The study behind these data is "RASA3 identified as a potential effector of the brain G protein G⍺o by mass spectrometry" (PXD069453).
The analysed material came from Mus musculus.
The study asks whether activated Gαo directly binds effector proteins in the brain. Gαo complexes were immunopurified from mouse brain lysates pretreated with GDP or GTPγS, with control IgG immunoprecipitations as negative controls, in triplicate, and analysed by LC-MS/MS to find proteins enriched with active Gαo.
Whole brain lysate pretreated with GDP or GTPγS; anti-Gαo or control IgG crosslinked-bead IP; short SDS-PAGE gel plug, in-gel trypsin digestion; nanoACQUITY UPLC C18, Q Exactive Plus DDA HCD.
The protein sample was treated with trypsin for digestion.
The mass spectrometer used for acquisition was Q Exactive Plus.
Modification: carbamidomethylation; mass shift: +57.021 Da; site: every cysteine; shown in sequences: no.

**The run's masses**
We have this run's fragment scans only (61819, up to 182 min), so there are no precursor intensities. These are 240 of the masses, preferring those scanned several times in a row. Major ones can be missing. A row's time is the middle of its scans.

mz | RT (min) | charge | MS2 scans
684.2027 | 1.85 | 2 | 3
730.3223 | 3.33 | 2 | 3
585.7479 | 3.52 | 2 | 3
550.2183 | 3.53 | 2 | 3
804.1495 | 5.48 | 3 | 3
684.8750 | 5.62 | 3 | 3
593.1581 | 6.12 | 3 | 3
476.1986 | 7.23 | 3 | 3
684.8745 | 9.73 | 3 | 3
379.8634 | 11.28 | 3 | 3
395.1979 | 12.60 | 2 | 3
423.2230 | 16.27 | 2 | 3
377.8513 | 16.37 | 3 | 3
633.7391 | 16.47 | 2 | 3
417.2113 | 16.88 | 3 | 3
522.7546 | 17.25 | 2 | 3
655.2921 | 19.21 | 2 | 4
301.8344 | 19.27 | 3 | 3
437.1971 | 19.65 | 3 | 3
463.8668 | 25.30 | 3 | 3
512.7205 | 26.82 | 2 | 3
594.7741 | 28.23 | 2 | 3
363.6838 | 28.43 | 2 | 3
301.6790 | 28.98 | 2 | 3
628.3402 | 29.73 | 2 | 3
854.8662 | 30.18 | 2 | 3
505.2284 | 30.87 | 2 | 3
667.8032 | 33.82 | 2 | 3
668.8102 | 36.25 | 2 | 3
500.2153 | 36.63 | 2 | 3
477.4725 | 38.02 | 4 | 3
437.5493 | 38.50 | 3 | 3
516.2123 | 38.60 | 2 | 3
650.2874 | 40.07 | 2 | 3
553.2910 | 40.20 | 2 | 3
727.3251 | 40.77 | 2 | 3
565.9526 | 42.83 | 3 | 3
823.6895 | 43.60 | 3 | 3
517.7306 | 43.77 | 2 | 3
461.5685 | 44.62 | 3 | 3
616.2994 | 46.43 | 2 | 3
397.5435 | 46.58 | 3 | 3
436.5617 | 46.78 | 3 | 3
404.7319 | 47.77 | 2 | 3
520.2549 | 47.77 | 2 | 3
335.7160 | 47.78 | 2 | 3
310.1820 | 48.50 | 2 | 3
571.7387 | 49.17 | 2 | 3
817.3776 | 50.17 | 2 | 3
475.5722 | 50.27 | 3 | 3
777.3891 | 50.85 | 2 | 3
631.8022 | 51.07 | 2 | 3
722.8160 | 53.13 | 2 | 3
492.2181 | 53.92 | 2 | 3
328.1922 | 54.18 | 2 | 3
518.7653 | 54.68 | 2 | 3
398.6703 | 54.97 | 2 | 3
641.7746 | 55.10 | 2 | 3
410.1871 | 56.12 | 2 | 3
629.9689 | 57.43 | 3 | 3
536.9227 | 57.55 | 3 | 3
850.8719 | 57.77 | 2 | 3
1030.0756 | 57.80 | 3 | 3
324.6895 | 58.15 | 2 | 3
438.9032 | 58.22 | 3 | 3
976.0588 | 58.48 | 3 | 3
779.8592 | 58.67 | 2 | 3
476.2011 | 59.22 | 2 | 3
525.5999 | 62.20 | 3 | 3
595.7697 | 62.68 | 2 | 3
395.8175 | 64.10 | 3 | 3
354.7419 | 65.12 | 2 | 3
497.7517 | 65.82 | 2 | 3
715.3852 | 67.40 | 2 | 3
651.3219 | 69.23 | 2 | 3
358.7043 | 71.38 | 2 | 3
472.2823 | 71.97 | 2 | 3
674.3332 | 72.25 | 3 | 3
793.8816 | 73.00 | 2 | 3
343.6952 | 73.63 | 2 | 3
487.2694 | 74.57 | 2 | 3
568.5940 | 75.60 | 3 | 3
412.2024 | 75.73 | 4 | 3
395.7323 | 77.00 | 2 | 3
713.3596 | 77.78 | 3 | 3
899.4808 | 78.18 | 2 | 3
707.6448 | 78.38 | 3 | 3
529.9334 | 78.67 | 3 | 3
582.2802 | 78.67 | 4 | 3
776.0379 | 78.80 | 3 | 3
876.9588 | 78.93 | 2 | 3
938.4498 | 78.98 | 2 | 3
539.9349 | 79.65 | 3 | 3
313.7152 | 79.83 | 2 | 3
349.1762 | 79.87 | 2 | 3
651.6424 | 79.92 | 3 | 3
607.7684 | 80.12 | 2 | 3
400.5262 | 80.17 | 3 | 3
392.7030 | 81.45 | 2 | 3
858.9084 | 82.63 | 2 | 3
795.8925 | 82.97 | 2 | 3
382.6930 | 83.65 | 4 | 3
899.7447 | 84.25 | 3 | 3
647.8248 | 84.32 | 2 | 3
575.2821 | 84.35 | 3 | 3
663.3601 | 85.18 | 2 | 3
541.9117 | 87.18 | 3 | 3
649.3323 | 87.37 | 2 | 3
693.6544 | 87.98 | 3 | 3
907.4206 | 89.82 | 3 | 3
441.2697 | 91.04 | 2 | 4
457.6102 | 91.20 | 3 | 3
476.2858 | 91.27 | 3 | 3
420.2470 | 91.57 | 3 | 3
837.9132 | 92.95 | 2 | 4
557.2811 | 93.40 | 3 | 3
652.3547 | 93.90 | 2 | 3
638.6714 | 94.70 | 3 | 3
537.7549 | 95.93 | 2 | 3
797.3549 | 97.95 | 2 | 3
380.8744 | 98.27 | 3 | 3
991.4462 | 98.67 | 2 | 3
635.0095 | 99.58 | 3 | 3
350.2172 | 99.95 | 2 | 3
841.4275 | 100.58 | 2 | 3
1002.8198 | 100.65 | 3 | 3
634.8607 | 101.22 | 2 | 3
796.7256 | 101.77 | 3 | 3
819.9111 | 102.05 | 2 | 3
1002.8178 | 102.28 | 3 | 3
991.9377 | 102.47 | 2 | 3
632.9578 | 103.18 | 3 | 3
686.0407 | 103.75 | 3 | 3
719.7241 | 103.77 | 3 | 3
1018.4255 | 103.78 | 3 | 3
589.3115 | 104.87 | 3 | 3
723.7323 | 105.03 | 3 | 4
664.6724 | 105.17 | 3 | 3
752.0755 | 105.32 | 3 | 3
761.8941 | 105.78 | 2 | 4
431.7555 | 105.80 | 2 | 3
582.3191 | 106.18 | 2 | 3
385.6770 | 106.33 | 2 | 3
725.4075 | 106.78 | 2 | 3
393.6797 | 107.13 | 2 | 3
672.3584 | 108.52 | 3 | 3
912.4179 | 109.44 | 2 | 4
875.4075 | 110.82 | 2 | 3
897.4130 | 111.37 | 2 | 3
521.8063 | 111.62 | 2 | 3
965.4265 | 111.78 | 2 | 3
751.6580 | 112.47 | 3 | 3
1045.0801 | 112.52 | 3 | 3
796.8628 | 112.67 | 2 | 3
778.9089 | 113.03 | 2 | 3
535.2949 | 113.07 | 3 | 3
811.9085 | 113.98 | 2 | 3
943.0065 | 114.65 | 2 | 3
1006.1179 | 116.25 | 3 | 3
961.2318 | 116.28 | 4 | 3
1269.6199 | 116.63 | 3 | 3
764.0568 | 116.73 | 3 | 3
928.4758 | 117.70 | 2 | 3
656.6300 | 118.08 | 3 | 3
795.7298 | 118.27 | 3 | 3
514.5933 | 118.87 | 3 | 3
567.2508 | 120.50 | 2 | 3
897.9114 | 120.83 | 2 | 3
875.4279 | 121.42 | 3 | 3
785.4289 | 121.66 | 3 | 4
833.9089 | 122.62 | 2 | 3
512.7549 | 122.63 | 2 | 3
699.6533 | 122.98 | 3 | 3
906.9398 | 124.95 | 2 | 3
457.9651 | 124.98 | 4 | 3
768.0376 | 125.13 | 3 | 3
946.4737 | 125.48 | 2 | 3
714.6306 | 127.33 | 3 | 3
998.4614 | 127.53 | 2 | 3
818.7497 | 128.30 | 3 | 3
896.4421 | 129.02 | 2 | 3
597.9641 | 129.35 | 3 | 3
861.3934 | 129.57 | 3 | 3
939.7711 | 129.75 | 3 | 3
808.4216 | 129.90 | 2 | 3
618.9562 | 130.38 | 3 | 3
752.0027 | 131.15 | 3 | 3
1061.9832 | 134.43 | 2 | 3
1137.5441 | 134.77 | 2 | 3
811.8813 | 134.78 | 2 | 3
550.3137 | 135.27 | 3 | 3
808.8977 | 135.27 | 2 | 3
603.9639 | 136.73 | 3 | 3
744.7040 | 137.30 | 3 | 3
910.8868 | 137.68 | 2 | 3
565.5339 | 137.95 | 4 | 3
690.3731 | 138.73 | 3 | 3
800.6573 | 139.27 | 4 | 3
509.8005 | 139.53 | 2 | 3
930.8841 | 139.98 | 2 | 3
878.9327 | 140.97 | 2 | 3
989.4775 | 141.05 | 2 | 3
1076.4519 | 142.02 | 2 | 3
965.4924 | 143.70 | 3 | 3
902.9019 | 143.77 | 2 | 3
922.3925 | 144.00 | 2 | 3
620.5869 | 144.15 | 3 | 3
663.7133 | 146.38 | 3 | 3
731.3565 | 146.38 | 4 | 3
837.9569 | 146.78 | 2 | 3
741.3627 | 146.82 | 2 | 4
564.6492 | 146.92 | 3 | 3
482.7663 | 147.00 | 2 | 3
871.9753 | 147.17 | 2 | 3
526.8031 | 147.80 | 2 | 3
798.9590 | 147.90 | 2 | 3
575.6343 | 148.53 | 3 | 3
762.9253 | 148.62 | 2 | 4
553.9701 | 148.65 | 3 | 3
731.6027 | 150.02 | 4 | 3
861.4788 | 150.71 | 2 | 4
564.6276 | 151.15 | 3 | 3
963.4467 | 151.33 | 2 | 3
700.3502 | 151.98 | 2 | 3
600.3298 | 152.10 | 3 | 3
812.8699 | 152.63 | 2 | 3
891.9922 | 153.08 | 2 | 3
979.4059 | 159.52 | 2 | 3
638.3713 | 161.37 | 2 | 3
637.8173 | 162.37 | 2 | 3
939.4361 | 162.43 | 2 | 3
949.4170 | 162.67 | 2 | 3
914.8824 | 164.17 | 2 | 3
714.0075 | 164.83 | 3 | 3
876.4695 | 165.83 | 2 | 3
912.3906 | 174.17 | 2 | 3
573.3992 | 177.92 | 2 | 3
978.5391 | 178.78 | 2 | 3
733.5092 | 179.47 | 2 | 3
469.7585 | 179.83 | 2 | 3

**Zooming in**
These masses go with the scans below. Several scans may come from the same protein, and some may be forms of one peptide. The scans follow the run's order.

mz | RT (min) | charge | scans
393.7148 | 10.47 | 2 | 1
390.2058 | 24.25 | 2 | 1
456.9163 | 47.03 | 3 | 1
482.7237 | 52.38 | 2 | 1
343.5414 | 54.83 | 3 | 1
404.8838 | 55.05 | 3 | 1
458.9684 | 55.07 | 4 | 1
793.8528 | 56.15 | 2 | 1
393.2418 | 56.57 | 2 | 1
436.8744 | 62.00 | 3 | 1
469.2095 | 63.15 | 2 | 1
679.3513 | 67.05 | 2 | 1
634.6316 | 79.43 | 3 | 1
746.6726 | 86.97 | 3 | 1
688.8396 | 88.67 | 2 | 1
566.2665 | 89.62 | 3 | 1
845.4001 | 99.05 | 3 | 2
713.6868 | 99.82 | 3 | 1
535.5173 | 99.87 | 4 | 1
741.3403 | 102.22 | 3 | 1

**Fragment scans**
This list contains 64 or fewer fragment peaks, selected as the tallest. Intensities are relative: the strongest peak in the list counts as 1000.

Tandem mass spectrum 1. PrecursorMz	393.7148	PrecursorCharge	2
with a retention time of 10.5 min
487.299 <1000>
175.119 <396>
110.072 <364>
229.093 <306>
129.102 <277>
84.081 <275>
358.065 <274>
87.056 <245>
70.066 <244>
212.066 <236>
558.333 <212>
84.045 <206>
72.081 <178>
Fragment ions:
Imm-P	70.066
Imm-K-NH3	84.081
a1	87.056
y1	175.119
b2-NH3	212.066
b2	229.093
y4	487.299
y5	558.333
Leading candidate: NNAPSKR (very likely)
Protein: Unconventional myosin-XVIIIa (Myo18a, Q9JMH9)

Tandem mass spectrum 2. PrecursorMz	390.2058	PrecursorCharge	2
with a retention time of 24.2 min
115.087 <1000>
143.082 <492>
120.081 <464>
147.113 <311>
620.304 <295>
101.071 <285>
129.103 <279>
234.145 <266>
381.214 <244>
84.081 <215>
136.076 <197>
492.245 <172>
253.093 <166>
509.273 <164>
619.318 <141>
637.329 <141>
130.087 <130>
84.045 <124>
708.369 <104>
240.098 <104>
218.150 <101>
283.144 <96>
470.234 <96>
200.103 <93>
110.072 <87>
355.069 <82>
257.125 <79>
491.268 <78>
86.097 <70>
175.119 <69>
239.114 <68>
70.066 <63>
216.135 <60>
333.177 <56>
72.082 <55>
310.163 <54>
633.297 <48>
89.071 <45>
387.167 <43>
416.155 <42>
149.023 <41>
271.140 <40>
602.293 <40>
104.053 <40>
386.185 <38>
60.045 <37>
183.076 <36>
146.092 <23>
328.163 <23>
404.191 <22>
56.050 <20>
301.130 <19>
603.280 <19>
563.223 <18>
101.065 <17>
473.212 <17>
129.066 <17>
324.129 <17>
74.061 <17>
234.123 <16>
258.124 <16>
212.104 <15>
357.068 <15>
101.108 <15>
Fragment ions:
Imm-S	60.045
Imm-Q-NH3	84.045
Imm-K-NH3	84.081
Imm-Q	101.071
Imm-K	101.108
a2	115.087
Imm-F	120.081
y1-H2O	129.103
y1-NH3	130.087
b2	143.082
y1	147.113
internal AQ	200.103
y2-H2O	216.135
y2	234.145
internal QQ	257.125
b3	271.140
y5-H2O^2	310.163
internal AQQ	328.163
y3	381.214
internal QQF	404.191
y4-NH3	492.245
y4	509.273
y5-H2O	619.318
y5-NH3	620.304
b6	633.297
y5	637.329
y6	708.369
Leading candidate: AAQQFSK (near certain)
Protein: Unconventional myosin-XVIIIa (Myo18a, Q9JMH9)

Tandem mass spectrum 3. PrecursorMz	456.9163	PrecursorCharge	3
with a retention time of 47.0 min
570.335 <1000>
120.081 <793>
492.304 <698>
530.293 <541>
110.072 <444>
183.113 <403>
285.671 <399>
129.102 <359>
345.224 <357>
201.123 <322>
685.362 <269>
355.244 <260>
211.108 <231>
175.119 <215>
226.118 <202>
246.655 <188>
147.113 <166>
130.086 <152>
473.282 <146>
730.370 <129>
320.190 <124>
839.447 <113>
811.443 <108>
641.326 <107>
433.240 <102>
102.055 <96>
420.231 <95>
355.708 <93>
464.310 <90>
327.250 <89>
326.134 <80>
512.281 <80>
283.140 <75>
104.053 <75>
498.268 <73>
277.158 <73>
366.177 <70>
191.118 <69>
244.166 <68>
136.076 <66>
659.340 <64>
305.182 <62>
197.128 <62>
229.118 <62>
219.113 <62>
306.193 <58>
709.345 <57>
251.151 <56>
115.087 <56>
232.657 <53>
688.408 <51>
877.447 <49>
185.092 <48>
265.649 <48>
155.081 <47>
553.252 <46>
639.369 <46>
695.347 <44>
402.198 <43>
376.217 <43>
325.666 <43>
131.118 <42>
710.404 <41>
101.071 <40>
Fragment ions:
Imm-E	102.055
Imm-H	110.072
b2-NH3^2	120.081
y1-H2O	129.102
y1-NH3	130.086
y1	147.113
internal PG	155.081
internal FA-CO	191.118
internal FA	219.113
internal PGA	226.118
b4^2	246.655
y6^2	265.649
internal PGAG	283.140
y3	305.182
b5^2	320.190
a3	327.250
b3	355.244
b6^2	355.708
y4	376.217
b7^2	420.231
y5	433.240
a4	464.310
b4	492.304
y6-H2O	512.281
y6	530.293
b5	639.369
y7-H2O	641.326
y7	659.340
b6	710.404
y8	730.370
b7	839.447
y9	877.447
Leading candidate: RVVHFAEPGAGTK (near certain)
Protein: Unconventional myosin-XVIIIa (Myo18a, Q9JMH9)

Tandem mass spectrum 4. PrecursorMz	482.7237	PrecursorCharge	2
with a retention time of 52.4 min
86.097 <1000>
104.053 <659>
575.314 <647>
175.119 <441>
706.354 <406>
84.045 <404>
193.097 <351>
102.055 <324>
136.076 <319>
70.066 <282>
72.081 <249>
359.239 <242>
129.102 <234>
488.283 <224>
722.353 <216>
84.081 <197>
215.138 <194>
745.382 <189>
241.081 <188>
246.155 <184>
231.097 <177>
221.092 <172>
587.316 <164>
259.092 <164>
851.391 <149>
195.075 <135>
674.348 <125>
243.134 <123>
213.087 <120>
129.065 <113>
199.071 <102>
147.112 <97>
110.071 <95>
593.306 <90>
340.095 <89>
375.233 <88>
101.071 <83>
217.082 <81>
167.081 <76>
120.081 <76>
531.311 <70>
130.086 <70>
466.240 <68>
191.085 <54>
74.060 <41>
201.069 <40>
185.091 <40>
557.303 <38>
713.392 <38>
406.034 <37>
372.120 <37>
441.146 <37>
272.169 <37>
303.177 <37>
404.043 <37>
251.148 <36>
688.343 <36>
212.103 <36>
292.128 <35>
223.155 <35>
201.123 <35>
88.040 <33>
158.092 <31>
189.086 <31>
Fragment ions:
Imm-E-H2O	84.045
Imm-L/I	86.097
a1	102.055
Imm-M	104.053
y1-NH3	158.092
y1	175.119
internal SE-CO	189.086
internal SE-H2O	199.071
internal EL-CO	215.138
internal SE	217.082
a2	231.097
b2-H2O	241.081
internal EL	243.134
y2	246.155
b2	259.092
y3	359.239
b3-H2O	372.120
y4	488.283
y5-H2O	557.303
y5	575.314
y6-H2O	688.343
y6	706.354
Leading candidate: EEMSELAR (near certain)
Protein: Unconventional myosin-XVIIIa (Myo18a, Q9JMH9)

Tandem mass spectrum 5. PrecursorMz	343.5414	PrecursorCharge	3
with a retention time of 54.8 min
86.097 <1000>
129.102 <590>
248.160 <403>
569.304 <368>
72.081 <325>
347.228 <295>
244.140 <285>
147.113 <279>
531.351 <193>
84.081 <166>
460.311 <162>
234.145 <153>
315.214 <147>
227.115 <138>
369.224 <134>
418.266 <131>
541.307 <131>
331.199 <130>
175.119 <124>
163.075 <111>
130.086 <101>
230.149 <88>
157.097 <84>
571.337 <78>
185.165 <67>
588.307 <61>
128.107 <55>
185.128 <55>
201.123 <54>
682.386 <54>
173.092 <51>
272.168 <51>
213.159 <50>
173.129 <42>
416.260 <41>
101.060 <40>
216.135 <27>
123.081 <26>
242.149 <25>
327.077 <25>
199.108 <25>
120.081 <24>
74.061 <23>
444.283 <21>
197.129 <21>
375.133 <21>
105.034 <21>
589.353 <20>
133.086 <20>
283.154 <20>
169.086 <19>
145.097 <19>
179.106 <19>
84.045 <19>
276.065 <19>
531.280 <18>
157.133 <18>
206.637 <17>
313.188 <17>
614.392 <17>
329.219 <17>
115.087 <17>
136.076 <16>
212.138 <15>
Fragment ions:
Imm-V	72.081
y1^2	74.061
Imm-E-H2O	84.045
Imm-K-NH3	84.081
Imm-L/I	86.097
y1-H2O	129.102
y1-NH3	130.086
y1	147.113
internal VT-CO	173.129
internal LV-CO	185.165
internal VP	197.129
internal VT	201.123
internal LV	213.159
b2-NH3	227.115
y2-H2O	230.149
b2	244.140
y2	248.160
a3	315.214
y3-H2O	329.219
y3	347.228
y4	460.311
a5	541.307
b5	569.304
y5	589.353
b6	682.386
Leading candidate: SRVPELVTK (near certain)
Protein: Unconventional myosin-XVIIIa (Myo18a, Q9JMH9)

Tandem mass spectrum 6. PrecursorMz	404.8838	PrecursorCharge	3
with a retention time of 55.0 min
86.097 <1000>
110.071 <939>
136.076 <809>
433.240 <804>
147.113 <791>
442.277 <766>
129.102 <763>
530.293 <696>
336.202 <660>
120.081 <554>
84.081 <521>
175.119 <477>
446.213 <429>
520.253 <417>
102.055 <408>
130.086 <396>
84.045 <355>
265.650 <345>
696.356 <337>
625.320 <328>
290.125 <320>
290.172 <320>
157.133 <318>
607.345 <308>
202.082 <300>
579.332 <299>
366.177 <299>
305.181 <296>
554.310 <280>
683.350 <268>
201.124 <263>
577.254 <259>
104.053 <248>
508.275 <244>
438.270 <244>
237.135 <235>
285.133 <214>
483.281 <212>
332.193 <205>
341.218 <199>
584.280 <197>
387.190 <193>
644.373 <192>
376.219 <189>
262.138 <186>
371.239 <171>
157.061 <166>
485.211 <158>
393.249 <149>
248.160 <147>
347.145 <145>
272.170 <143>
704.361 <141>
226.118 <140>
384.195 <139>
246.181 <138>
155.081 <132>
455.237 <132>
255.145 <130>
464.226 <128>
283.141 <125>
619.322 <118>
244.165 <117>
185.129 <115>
Compared with scan 3, this peptide measures about 156.10 Da lighter. Shared peaks include that scan's y1, y3, y4, y5, y6 and y6^2. Shifted by that mass: that scan's b4 to 336.202 (b3 here), b6 to 554.310 (b5 here), b7 to 683.350 (b6 here).
Fragment ions:
Imm-E-H2O	84.045
Imm-K-NH3	84.081
Imm-E	102.055
Imm-H	110.071
Imm-F	120.081
y1-H2O	129.102
y1-NH3	130.086
y1	147.113
internal PGA	226.118
y2	248.160
y6^2	265.650
internal PGAG	283.141
y3	305.181
b3	336.202
y4	376.219
y5	433.240
internal VHFA	455.237
internal HFAE	485.211
y6	530.293
b5	554.310
b6	683.350
Leading candidate: VVHFAEPGAGTK (near certain)
Protein: Unconventional myosin-XVIIIa (Myo18a, Q9JMH9)

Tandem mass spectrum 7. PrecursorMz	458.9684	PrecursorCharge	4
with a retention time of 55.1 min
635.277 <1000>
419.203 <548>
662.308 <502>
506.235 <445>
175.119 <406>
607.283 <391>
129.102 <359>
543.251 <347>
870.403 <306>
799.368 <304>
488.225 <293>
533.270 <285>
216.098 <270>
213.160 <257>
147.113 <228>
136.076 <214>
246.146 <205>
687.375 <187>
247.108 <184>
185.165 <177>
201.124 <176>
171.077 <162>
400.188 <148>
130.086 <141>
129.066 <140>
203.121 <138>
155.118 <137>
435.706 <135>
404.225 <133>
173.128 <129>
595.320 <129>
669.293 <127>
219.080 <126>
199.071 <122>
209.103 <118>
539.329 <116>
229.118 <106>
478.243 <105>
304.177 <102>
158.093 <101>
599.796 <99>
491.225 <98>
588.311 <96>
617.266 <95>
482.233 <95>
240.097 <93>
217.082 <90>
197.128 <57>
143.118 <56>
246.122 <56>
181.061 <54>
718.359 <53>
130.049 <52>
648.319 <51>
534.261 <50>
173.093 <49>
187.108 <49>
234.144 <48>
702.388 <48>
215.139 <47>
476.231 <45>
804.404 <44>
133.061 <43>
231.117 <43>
Fragment ions:
y1-NH3	158.093
internal LS-CO	173.128
y1	175.119
internal SE-H2O	199.071
internal LS	201.124
internal AH	209.103
internal SQ	216.098
internal SE	217.082
b2	304.177
y6^2	400.188
y3	404.225
b3	419.203
y7^2	435.706
a4	478.243
b8^2	482.233
b4-H2O	488.225
y8-NH3^2	491.225
b4	506.235
y4	533.270
y9^2	543.251
y10^2	599.796
a5	607.283
b5-H2O	617.266
b5	635.277
y5	662.308
y6	799.368
y7	870.403
Leading candidate: RFDSELSQAHEETQR (near certain)
Protein: Unconventional myosin-XVIIIa (Myo18a, Q9JMH9)

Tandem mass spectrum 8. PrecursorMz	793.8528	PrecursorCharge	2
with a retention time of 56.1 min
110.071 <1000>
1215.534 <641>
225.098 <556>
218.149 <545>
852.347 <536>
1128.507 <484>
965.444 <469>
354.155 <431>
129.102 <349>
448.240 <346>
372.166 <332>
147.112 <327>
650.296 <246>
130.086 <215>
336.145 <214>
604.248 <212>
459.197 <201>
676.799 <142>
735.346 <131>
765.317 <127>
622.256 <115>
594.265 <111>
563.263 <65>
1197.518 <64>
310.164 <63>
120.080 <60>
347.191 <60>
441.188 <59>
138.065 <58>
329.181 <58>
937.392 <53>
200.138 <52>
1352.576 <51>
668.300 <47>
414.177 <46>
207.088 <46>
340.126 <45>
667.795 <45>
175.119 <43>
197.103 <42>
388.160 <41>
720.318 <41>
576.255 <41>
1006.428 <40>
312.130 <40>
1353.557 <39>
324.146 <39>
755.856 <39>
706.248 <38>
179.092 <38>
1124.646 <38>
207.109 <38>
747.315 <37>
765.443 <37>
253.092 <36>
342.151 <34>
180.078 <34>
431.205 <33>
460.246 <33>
Fragment ions:
Imm-H	110.071
Imm-F	120.080
y1-H2O	129.102
y1-NH3	130.086
y1	147.112
internal SH-CO	197.103
y2-H2O	200.138
internal SH-H2O	207.088
a2	207.109
y2	218.149
internal SH	225.098
internal SHS	312.130
y3-H2O	329.181
y3	347.191
b3-H2O	354.155
b3	372.166
internal HSY	388.160
a4	431.205
b4-H2O	441.188
y4	448.240
b4	459.197
y5	563.263
a5	594.265
b5-H2O	604.248
b5	622.256
y6	650.296
y12-H2O^2	667.795
y12-NH3^2	668.300
y12^2	676.799
y13^2	720.318
b6	735.346
y7-H2O	747.315
y7	765.317
y8	852.347
b8	937.392
y9	965.444
b9-H2O	1006.428
y10	1128.507
y11-H2O	1197.518
y11	1215.534
y12	1352.576
Leading candidate: FSHSYLSDSDTEAK (near certain)
Protein: Unconventional myosin-XVIIIa (Myo18a, Q9JMH9)

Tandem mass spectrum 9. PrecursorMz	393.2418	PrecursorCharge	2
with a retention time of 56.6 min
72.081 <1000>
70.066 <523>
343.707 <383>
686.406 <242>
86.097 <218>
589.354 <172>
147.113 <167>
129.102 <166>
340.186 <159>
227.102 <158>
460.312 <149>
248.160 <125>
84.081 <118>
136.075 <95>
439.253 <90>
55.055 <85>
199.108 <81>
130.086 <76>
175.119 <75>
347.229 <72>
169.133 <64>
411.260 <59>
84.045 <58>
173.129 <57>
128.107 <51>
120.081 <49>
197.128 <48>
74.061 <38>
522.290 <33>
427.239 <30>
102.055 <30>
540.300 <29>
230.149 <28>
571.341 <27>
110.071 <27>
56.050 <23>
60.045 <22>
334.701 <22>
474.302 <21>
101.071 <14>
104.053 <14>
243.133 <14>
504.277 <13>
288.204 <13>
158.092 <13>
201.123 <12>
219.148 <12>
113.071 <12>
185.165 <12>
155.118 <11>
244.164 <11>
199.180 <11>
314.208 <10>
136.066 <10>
Compared with scan 5, this peptide measures about 243.13 Da lighter. The peaks in common include that scan's y1, y2, y3, y4 and y5. Moved by the same mass: scan 5's b6 to 439.253 (b4 here).
Fragment ions:
Imm-P	70.066
Imm-V	72.081
Imm-T	74.061
Imm-E-H2O	84.045
Imm-K-NH3	84.081
Imm-L/I	86.097
Imm-E	102.055
y1-H2O	129.102
y1-NH3	130.086
y1	147.113
a2	169.133
internal VT-CO	173.129
b2	197.128
internal PE-CO	199.108
internal VT	201.123
internal PE	227.102
y2-H2O	230.149
internal EL	243.133
y2	248.160
internal LVT	314.208
y6-H2O^2	334.701
internal PEL	340.186
y6^2	343.707
y3	347.229
a4	411.260
b4	439.253
y4	460.312
internal PELVT	540.300
y5-H2O	571.341
y5	589.354
y6	686.406
Leading candidate: VPELVTK (very likely)
Protein: Unconventional myosin-XVIIIa (Myo18a, Q9JMH9)

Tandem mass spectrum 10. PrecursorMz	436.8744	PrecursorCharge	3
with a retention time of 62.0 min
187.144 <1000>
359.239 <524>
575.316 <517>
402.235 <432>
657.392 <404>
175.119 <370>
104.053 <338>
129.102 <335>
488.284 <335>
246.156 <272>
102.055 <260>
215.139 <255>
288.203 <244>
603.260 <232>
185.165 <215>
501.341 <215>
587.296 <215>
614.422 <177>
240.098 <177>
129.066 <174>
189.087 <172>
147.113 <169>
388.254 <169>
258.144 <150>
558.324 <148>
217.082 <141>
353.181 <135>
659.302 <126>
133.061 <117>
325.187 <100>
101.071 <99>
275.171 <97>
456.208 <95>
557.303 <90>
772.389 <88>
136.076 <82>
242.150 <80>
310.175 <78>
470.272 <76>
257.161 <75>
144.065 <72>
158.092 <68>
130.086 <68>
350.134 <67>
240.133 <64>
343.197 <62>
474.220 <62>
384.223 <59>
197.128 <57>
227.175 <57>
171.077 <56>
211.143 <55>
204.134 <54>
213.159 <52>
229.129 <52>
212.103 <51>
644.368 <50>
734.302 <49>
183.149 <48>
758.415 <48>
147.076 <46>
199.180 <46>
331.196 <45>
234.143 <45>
Against scan 4, this peptide measures about 344.17 Da heavier. Shared peaks include scan 4's y1, y2, y3, y4 and y5. Shifted by that mass: that scan's b2 to 603.260 (b5 here).
Fragment ions:
Imm-E	102.055
Imm-M	104.053
y1-NH3	158.092
y1	175.119
a2	189.087
b2	217.082
y2-NH3	229.129
y2	246.156
y3	359.239
b4-H2O	456.208
y4-H2O	470.272
b4	474.220
y4	488.284
y5-H2O	557.303
y5	575.316
b5	603.260
b6	734.302
Leading candidate: DTKEEMSELAR (near certain)
Protein: Unconventional myosin-XVIIIa (Myo18a, Q9JMH9)

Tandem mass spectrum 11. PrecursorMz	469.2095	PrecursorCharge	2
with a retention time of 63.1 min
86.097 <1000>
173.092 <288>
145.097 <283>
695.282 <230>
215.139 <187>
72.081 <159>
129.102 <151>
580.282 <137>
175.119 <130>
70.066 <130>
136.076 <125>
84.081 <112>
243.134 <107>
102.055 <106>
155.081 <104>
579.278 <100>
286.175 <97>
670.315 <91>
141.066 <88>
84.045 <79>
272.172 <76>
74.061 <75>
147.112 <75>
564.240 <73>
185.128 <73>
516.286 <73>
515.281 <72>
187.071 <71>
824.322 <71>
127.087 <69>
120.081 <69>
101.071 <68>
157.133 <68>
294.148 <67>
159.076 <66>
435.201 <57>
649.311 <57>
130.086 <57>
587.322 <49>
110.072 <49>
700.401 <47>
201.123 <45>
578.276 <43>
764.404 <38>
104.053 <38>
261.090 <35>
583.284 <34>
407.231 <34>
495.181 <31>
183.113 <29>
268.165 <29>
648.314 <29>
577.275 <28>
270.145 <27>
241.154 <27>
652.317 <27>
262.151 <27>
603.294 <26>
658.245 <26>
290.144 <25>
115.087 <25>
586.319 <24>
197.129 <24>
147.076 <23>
Fragment ions:
Imm-E-H2O	84.045
Imm-L/I	86.097
Imm-E	102.055
Imm-M	104.053
y1	175.119
a2	215.139
b2	243.134
y3	435.201
y4	564.240
y5	695.282
y6	824.322
Leading candidate: LEMEMER (near certain)
Protein: Unconventional myosin-XVIIIa (Myo18a, Q9JMH9)

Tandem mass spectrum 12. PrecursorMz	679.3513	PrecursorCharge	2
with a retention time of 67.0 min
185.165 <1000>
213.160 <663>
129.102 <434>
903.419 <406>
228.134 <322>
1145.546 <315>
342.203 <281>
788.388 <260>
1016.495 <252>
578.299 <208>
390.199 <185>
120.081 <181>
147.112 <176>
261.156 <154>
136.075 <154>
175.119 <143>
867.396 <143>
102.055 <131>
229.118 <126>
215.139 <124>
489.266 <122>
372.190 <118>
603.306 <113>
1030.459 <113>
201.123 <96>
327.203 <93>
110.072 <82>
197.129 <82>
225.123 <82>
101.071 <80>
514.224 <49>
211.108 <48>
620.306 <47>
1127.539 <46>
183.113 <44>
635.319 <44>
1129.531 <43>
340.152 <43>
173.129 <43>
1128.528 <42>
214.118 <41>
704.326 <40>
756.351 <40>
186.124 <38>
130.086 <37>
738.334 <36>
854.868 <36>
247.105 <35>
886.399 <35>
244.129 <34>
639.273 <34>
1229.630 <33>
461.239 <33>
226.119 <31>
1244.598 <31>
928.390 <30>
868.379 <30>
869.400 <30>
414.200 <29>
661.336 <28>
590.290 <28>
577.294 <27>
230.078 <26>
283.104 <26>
Fragment ions:
Imm-Q	101.071
Imm-E	102.055
y1-H2O	129.102
y1-NH3	130.086
y1	147.112
a2	185.165
internal NV-CO	186.124
internal VE-CO	201.123
internal VE-H2O	211.108
b2	213.160
internal NV	214.118
internal VE	229.118
y2-NH3	244.129
y2	261.156
b3	342.203
y3-H2O	372.190
y3	390.199
internal IN[+0.9840]GQ	414.200
y4	489.266
y5	603.306
y7	788.388
y8-NH3	886.399
y8	903.419
y9	1016.495
y10-H2O	1127.539
y10-NH3	1128.528
y10-NH3 13C	1129.531
y10	1145.546
y11	1244.598
Leading candidate: LVEIN[+0.9840]GQNVENK (near certain)
Protein: Unconventional myosin-XVIIIa (Myo18a, Q9JMH9)

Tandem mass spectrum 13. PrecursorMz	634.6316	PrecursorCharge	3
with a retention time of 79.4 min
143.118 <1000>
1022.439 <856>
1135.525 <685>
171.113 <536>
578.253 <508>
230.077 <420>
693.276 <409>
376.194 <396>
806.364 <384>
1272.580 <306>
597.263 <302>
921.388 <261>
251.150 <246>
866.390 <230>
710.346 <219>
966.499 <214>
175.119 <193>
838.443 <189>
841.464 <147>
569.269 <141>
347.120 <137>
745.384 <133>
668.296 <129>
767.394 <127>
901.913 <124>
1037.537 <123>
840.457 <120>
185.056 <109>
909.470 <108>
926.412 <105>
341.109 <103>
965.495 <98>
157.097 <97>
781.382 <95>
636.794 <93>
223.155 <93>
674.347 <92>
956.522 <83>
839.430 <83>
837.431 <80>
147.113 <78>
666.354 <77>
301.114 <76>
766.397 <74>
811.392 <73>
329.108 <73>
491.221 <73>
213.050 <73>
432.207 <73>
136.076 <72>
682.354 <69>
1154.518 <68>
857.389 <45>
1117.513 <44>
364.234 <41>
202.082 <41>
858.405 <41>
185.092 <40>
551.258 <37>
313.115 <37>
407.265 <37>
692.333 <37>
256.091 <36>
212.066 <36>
Fragment ions:
a2	143.118
b2	171.113
y1	175.119
internal SN	202.082
internal LH-CO	223.155
internal LH	251.150
internal SGSD	347.120
internal LHL	364.234
y3	376.194
y4	491.221
y5	578.253
y11^2	636.794
y6	693.276
y7	806.364
y16-H2O^2	857.389
y16^2	866.390
y17^2	901.913
y8	921.388
y9	1022.439
y10-H2O	1117.513
y10	1135.525
y11	1272.580
Leading candidate: VASGSDLHLTDIDSDSNR (near certain)
Protein: Unconventional myosin-XVIIIa (Myo18a, Q9JMH9)

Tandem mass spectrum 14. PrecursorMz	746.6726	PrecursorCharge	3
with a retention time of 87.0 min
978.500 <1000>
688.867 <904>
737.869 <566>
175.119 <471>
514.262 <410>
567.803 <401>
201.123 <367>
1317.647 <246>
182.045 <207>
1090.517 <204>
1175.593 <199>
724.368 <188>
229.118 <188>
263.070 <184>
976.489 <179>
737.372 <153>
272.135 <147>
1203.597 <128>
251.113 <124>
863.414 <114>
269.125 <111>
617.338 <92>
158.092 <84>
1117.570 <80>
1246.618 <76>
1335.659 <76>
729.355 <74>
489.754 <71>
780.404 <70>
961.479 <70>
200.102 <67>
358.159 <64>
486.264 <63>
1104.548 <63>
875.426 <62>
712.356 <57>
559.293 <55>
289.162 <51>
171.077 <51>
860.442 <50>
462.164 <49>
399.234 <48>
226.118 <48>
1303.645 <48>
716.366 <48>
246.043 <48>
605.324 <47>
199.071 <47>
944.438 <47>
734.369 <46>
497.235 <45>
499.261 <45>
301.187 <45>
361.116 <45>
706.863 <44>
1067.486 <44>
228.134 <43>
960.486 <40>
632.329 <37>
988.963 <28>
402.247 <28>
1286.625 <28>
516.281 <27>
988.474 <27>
Fragment ions:
b2-CH4SO	199.071
b2	263.070
b4	462.164
y5	605.324
y6-H2O	716.366
y6	734.369
y7	863.414
y16-NH3^2	944.438
y8	976.489
y17^2	988.474
y9	1104.548
y10	1175.593
y11-NH3	1286.625
y11	1303.645
Leading candidate: DM[+15.9949]AQMNDLQAQIEESNKEK (very likely)
Protein: Unconventional myosin-XVIIIa (Myo18a, Q9JMH9)

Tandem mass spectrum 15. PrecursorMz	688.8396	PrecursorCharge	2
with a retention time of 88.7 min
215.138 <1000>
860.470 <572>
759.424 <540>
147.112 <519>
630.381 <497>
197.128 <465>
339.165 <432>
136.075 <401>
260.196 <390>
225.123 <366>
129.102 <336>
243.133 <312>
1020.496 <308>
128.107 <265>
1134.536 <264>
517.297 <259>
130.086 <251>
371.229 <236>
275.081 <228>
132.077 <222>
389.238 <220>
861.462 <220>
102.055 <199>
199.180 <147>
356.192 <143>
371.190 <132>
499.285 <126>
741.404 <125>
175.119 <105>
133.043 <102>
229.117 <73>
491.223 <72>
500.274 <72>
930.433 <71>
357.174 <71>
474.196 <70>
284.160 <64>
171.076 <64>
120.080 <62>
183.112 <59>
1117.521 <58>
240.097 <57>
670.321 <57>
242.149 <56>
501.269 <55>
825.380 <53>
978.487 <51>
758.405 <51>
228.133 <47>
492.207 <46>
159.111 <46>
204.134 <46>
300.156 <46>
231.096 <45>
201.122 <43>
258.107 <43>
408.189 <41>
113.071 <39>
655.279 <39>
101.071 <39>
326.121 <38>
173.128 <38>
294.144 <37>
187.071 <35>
Fragment ions:
Imm-Q	101.071
a1	102.055
y1-H2O	129.102
y1-NH3	130.086
Imm-C(cam)	133.043
y1	147.112
a2	215.138
b2-H2O	225.123
internal LN	228.133
internal TE	231.096
internal QE-H2O	240.097
internal LQ	242.149
b2	243.133
internal QE	258.107
y2	260.196
internal NC	275.081
b3-H2O	339.165
b3	357.174
internal ELQ	371.190
y3-H2O	371.229
y3	389.238
y4-H2O	499.285
y4-NH3	500.274
y4	517.297
y5	630.381
y6	759.424
y7	860.470
y8	1020.496
y9-NH3	1117.521
y9	1134.536
Leading candidate: ELNCTELQELK (near certain)
Protein: TBC1 domain family member 24 (Tbc1d24, Q3UUG6)

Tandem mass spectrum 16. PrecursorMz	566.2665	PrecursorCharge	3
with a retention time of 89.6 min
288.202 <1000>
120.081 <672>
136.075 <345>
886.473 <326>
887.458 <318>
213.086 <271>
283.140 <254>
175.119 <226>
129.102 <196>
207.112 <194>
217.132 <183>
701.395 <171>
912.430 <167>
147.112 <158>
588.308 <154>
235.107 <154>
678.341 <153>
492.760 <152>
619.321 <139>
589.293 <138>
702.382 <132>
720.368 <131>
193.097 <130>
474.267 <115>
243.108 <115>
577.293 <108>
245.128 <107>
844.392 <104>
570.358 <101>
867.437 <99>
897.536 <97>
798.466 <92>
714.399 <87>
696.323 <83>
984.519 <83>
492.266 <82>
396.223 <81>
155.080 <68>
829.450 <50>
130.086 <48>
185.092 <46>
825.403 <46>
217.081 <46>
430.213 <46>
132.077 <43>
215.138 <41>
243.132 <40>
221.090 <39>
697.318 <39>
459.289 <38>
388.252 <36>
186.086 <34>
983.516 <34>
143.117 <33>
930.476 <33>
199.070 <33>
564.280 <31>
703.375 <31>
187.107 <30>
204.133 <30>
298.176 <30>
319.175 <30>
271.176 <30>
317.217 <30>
Fragment ions:
Imm-F	120.081
y1-H2O	129.102
y1-NH3	130.086
y1	147.112
b2	243.108
y3	317.217
y4	388.252
y5	459.289
y6	619.321
y7	720.368
y8	867.437
Leading candidate: NQLEESEFTCAAAVK (near certain)
Protein: Unconventional myosin-XVIIIa (Myo18a, Q9JMH9)

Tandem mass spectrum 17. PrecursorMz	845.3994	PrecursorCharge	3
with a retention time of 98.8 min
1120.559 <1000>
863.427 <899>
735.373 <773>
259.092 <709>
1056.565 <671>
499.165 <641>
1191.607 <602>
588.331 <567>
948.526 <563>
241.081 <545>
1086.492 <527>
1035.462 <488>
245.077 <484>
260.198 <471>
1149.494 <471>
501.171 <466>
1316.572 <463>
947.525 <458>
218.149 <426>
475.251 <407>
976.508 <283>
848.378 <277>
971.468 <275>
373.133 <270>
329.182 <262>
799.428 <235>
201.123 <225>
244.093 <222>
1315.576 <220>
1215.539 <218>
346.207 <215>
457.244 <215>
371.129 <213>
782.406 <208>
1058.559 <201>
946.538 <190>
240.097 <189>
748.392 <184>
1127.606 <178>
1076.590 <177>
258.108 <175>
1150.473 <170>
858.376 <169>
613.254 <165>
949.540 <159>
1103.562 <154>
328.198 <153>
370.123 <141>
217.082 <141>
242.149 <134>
Fragment ions:
y2-NH3	201.123
internal DE-CO	217.082
y2	218.149
internal QE-H2O	240.097
internal EE-H2O	241.081
internal IQ	242.149
internal DQ	244.093
internal DE	245.077
internal QE	258.108
internal EE	259.092
y3-H2O	328.198
y3-NH3	329.182
y3	346.207
internal DQE	373.133
y4-H2O	457.244
y4	475.251
y5	588.331
y6	735.373
y7-CH4SO	799.428
b7	858.376
y7	863.427
b8	971.468
y8	976.508
y10-CH4SO	1056.565
b9	1086.492
y10	1120.559
y11-CH4SO	1127.606
y11	1191.607
b10	1215.539
Leading candidate: VKDQEEELDEQAGSIQM[+15.9949]LEQAK (near certain)
Protein: Unconventional myosin-XVIIIa (Myo18a, Q9JMH9)

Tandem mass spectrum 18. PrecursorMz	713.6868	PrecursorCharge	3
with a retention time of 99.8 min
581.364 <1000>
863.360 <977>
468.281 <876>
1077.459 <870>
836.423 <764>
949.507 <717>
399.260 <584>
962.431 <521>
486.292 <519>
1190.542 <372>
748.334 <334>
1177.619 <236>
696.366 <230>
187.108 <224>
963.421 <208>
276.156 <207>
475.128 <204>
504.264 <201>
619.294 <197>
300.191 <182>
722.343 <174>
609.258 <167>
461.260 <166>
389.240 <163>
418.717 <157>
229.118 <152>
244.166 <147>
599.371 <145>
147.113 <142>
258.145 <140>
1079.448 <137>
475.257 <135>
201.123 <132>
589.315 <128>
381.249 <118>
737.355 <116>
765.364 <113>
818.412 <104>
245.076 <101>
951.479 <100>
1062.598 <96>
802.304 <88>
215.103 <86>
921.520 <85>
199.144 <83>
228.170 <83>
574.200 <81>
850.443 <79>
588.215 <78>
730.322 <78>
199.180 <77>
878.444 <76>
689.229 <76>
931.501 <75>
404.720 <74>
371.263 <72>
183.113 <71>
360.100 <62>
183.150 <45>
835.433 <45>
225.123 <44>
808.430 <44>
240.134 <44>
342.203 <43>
Fragment ions:
y1	147.113
internal DV-CO	187.108
internal LD-CO	201.123
internal DV	215.103
b2	228.170
internal LD	229.118
internal DE	245.076
y2-H2O	258.145
y2	276.156
internal ILD	342.203
y3	389.240
b8^2	418.717
internal DEDD	475.128
b9^2	475.257
y4	504.264
b11^2	589.315
y5	619.294
b13^2	696.366
y6-H2O	730.322
y6	748.334
a8	808.430
b8	836.423
y7	863.360
a9	921.520
b9-H2O	931.501
b9	949.507
y8	962.431
b10	1062.598
y9	1077.459
b11	1177.619
y10	1190.542
Leading candidate: VKLDHDGAILDVDEDDIEK (near certain)
Protein: Unconventional myosin-XVIIIa (Myo18a, Q9JMH9)

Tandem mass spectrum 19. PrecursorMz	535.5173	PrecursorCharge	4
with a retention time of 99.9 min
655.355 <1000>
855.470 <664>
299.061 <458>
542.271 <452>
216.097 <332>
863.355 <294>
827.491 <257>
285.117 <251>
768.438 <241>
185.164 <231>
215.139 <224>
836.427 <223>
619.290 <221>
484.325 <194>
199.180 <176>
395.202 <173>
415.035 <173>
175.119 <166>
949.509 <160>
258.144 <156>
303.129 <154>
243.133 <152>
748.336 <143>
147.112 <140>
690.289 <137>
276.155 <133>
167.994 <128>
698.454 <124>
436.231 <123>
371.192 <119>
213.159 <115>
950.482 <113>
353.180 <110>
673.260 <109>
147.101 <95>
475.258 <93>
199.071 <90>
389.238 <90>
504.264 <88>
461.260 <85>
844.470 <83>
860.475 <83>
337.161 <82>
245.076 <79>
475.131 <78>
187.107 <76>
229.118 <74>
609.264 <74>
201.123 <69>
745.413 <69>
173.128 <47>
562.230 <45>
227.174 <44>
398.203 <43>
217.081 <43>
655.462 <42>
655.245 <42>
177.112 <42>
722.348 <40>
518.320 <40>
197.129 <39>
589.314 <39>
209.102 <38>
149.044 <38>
Same neutral mass as scan 18, at another charge and at about the same time. Recurring here: that scan's b11^2, y1, y2, y3, y4, y5, y6 and y7.
Fragment ions:
y1	147.112
y2-H2O	258.144
y2	276.155
y3	389.238
b9^2	475.258
y4	504.264
b11^2	589.314
y5	619.290
y6	748.336
b8	836.427
y7	863.355
b9	949.509
Leading candidate: VKLDHDGAILDVDEDDIEK (near certain)
Protein: Unconventional myosin-XVIIIa (Myo18a, Q9JMH9)

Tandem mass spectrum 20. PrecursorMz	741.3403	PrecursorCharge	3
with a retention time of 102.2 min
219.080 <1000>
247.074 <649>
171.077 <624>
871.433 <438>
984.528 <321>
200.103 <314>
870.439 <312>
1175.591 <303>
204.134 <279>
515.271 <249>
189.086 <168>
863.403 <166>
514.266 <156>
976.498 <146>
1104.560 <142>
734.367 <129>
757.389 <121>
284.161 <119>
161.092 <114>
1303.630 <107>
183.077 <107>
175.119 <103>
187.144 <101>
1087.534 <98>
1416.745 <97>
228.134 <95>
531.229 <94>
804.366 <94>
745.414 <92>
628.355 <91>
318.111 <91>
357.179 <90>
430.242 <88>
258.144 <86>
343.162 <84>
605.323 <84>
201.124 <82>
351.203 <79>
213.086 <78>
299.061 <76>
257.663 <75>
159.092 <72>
Compared with scan 14, this peptide measures about 16.00 Da lighter. The peaks in common include that scan's y5, y6, y7, y8, y9, y10 and y11. Shifted by that mass: that scan's b2 to 247.074.
Fragment ions:
internal AQ	200.103
a2	219.080
b2	247.074
y2-H2O	258.144
b3	318.111
internal NDL	343.162
internal DLQ	357.179
y5	605.323
y6	734.367
y13-H2O^2	757.389
y7	863.403
y8	976.498
y9-NH3	1087.534
y9	1104.560
y10	1175.591
y11	1303.630
y12	1416.745
Leading candidate: DMAQMNDLQAQIEESNKEK (near certain)
Protein: Unconventional myosin-XVIIIa (Myo18a, Q9JMH9)

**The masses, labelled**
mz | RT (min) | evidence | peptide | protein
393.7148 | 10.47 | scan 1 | NNAPSKR | Myo18a
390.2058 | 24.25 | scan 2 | AAQQFSK | Myo18a
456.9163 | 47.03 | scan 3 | RVVHFAEPGAGTK | Myo18a
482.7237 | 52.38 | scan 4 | EEMSELAR | Myo18a
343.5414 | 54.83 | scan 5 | SRVPELVTK | Myo18a
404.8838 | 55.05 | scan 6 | VVHFAEPGAGTK | Myo18a
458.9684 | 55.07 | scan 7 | RFDSELSQAHEETQR | Myo18a
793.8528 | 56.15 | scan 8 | FSHSYLSDSDTEAK | Myo18a
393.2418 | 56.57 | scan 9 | VPELVTK | Myo18a
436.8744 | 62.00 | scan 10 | DTKEEMSELAR | Myo18a
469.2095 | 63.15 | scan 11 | LEMEMER | Myo18a
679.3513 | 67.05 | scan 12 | LVEIN[+0.9840]GQNVENK | Myo18a
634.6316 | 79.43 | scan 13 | VASGSDLHLTDIDSDSNR | Myo18a
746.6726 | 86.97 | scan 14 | DM[+15.9949]AQMNDLQAQIEESNKEK | Myo18a
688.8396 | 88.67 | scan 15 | ELNCTELQELK | Tbc1d24
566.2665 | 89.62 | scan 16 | NQLEESEFTCAAAVK | Myo18a
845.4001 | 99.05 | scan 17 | VKDQEEELDEQAGSIQM[+15.9949]LEQAK | Myo18a
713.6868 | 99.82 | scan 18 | VKLDHDGAILDVDEDDIEK | Myo18a
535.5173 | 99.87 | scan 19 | VKLDHDGAILDVDEDDIEK | Myo18a
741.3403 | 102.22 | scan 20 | DMAQMNDLQAQIEESNKEK | Myo18a

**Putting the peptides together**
- Scans 1, 2, 3, 4, 5, 6, 7, 8, 9, 10, 11, 12, 13, 14, 16, 17, 18, 19 and 20: 17 peptides of Unconventional myosin-XVIIIa (Myo18a, Q9JMH9). These scans cover residues 70-87, 191-199, 252-264, 276-287, 380-398, 638-644, 1458-1472, 1547-1568, 1571-1577, 1673-1679, 1686-1700, 1768-1786, 1878-1888 and 2031-2044 of its 2050 residues.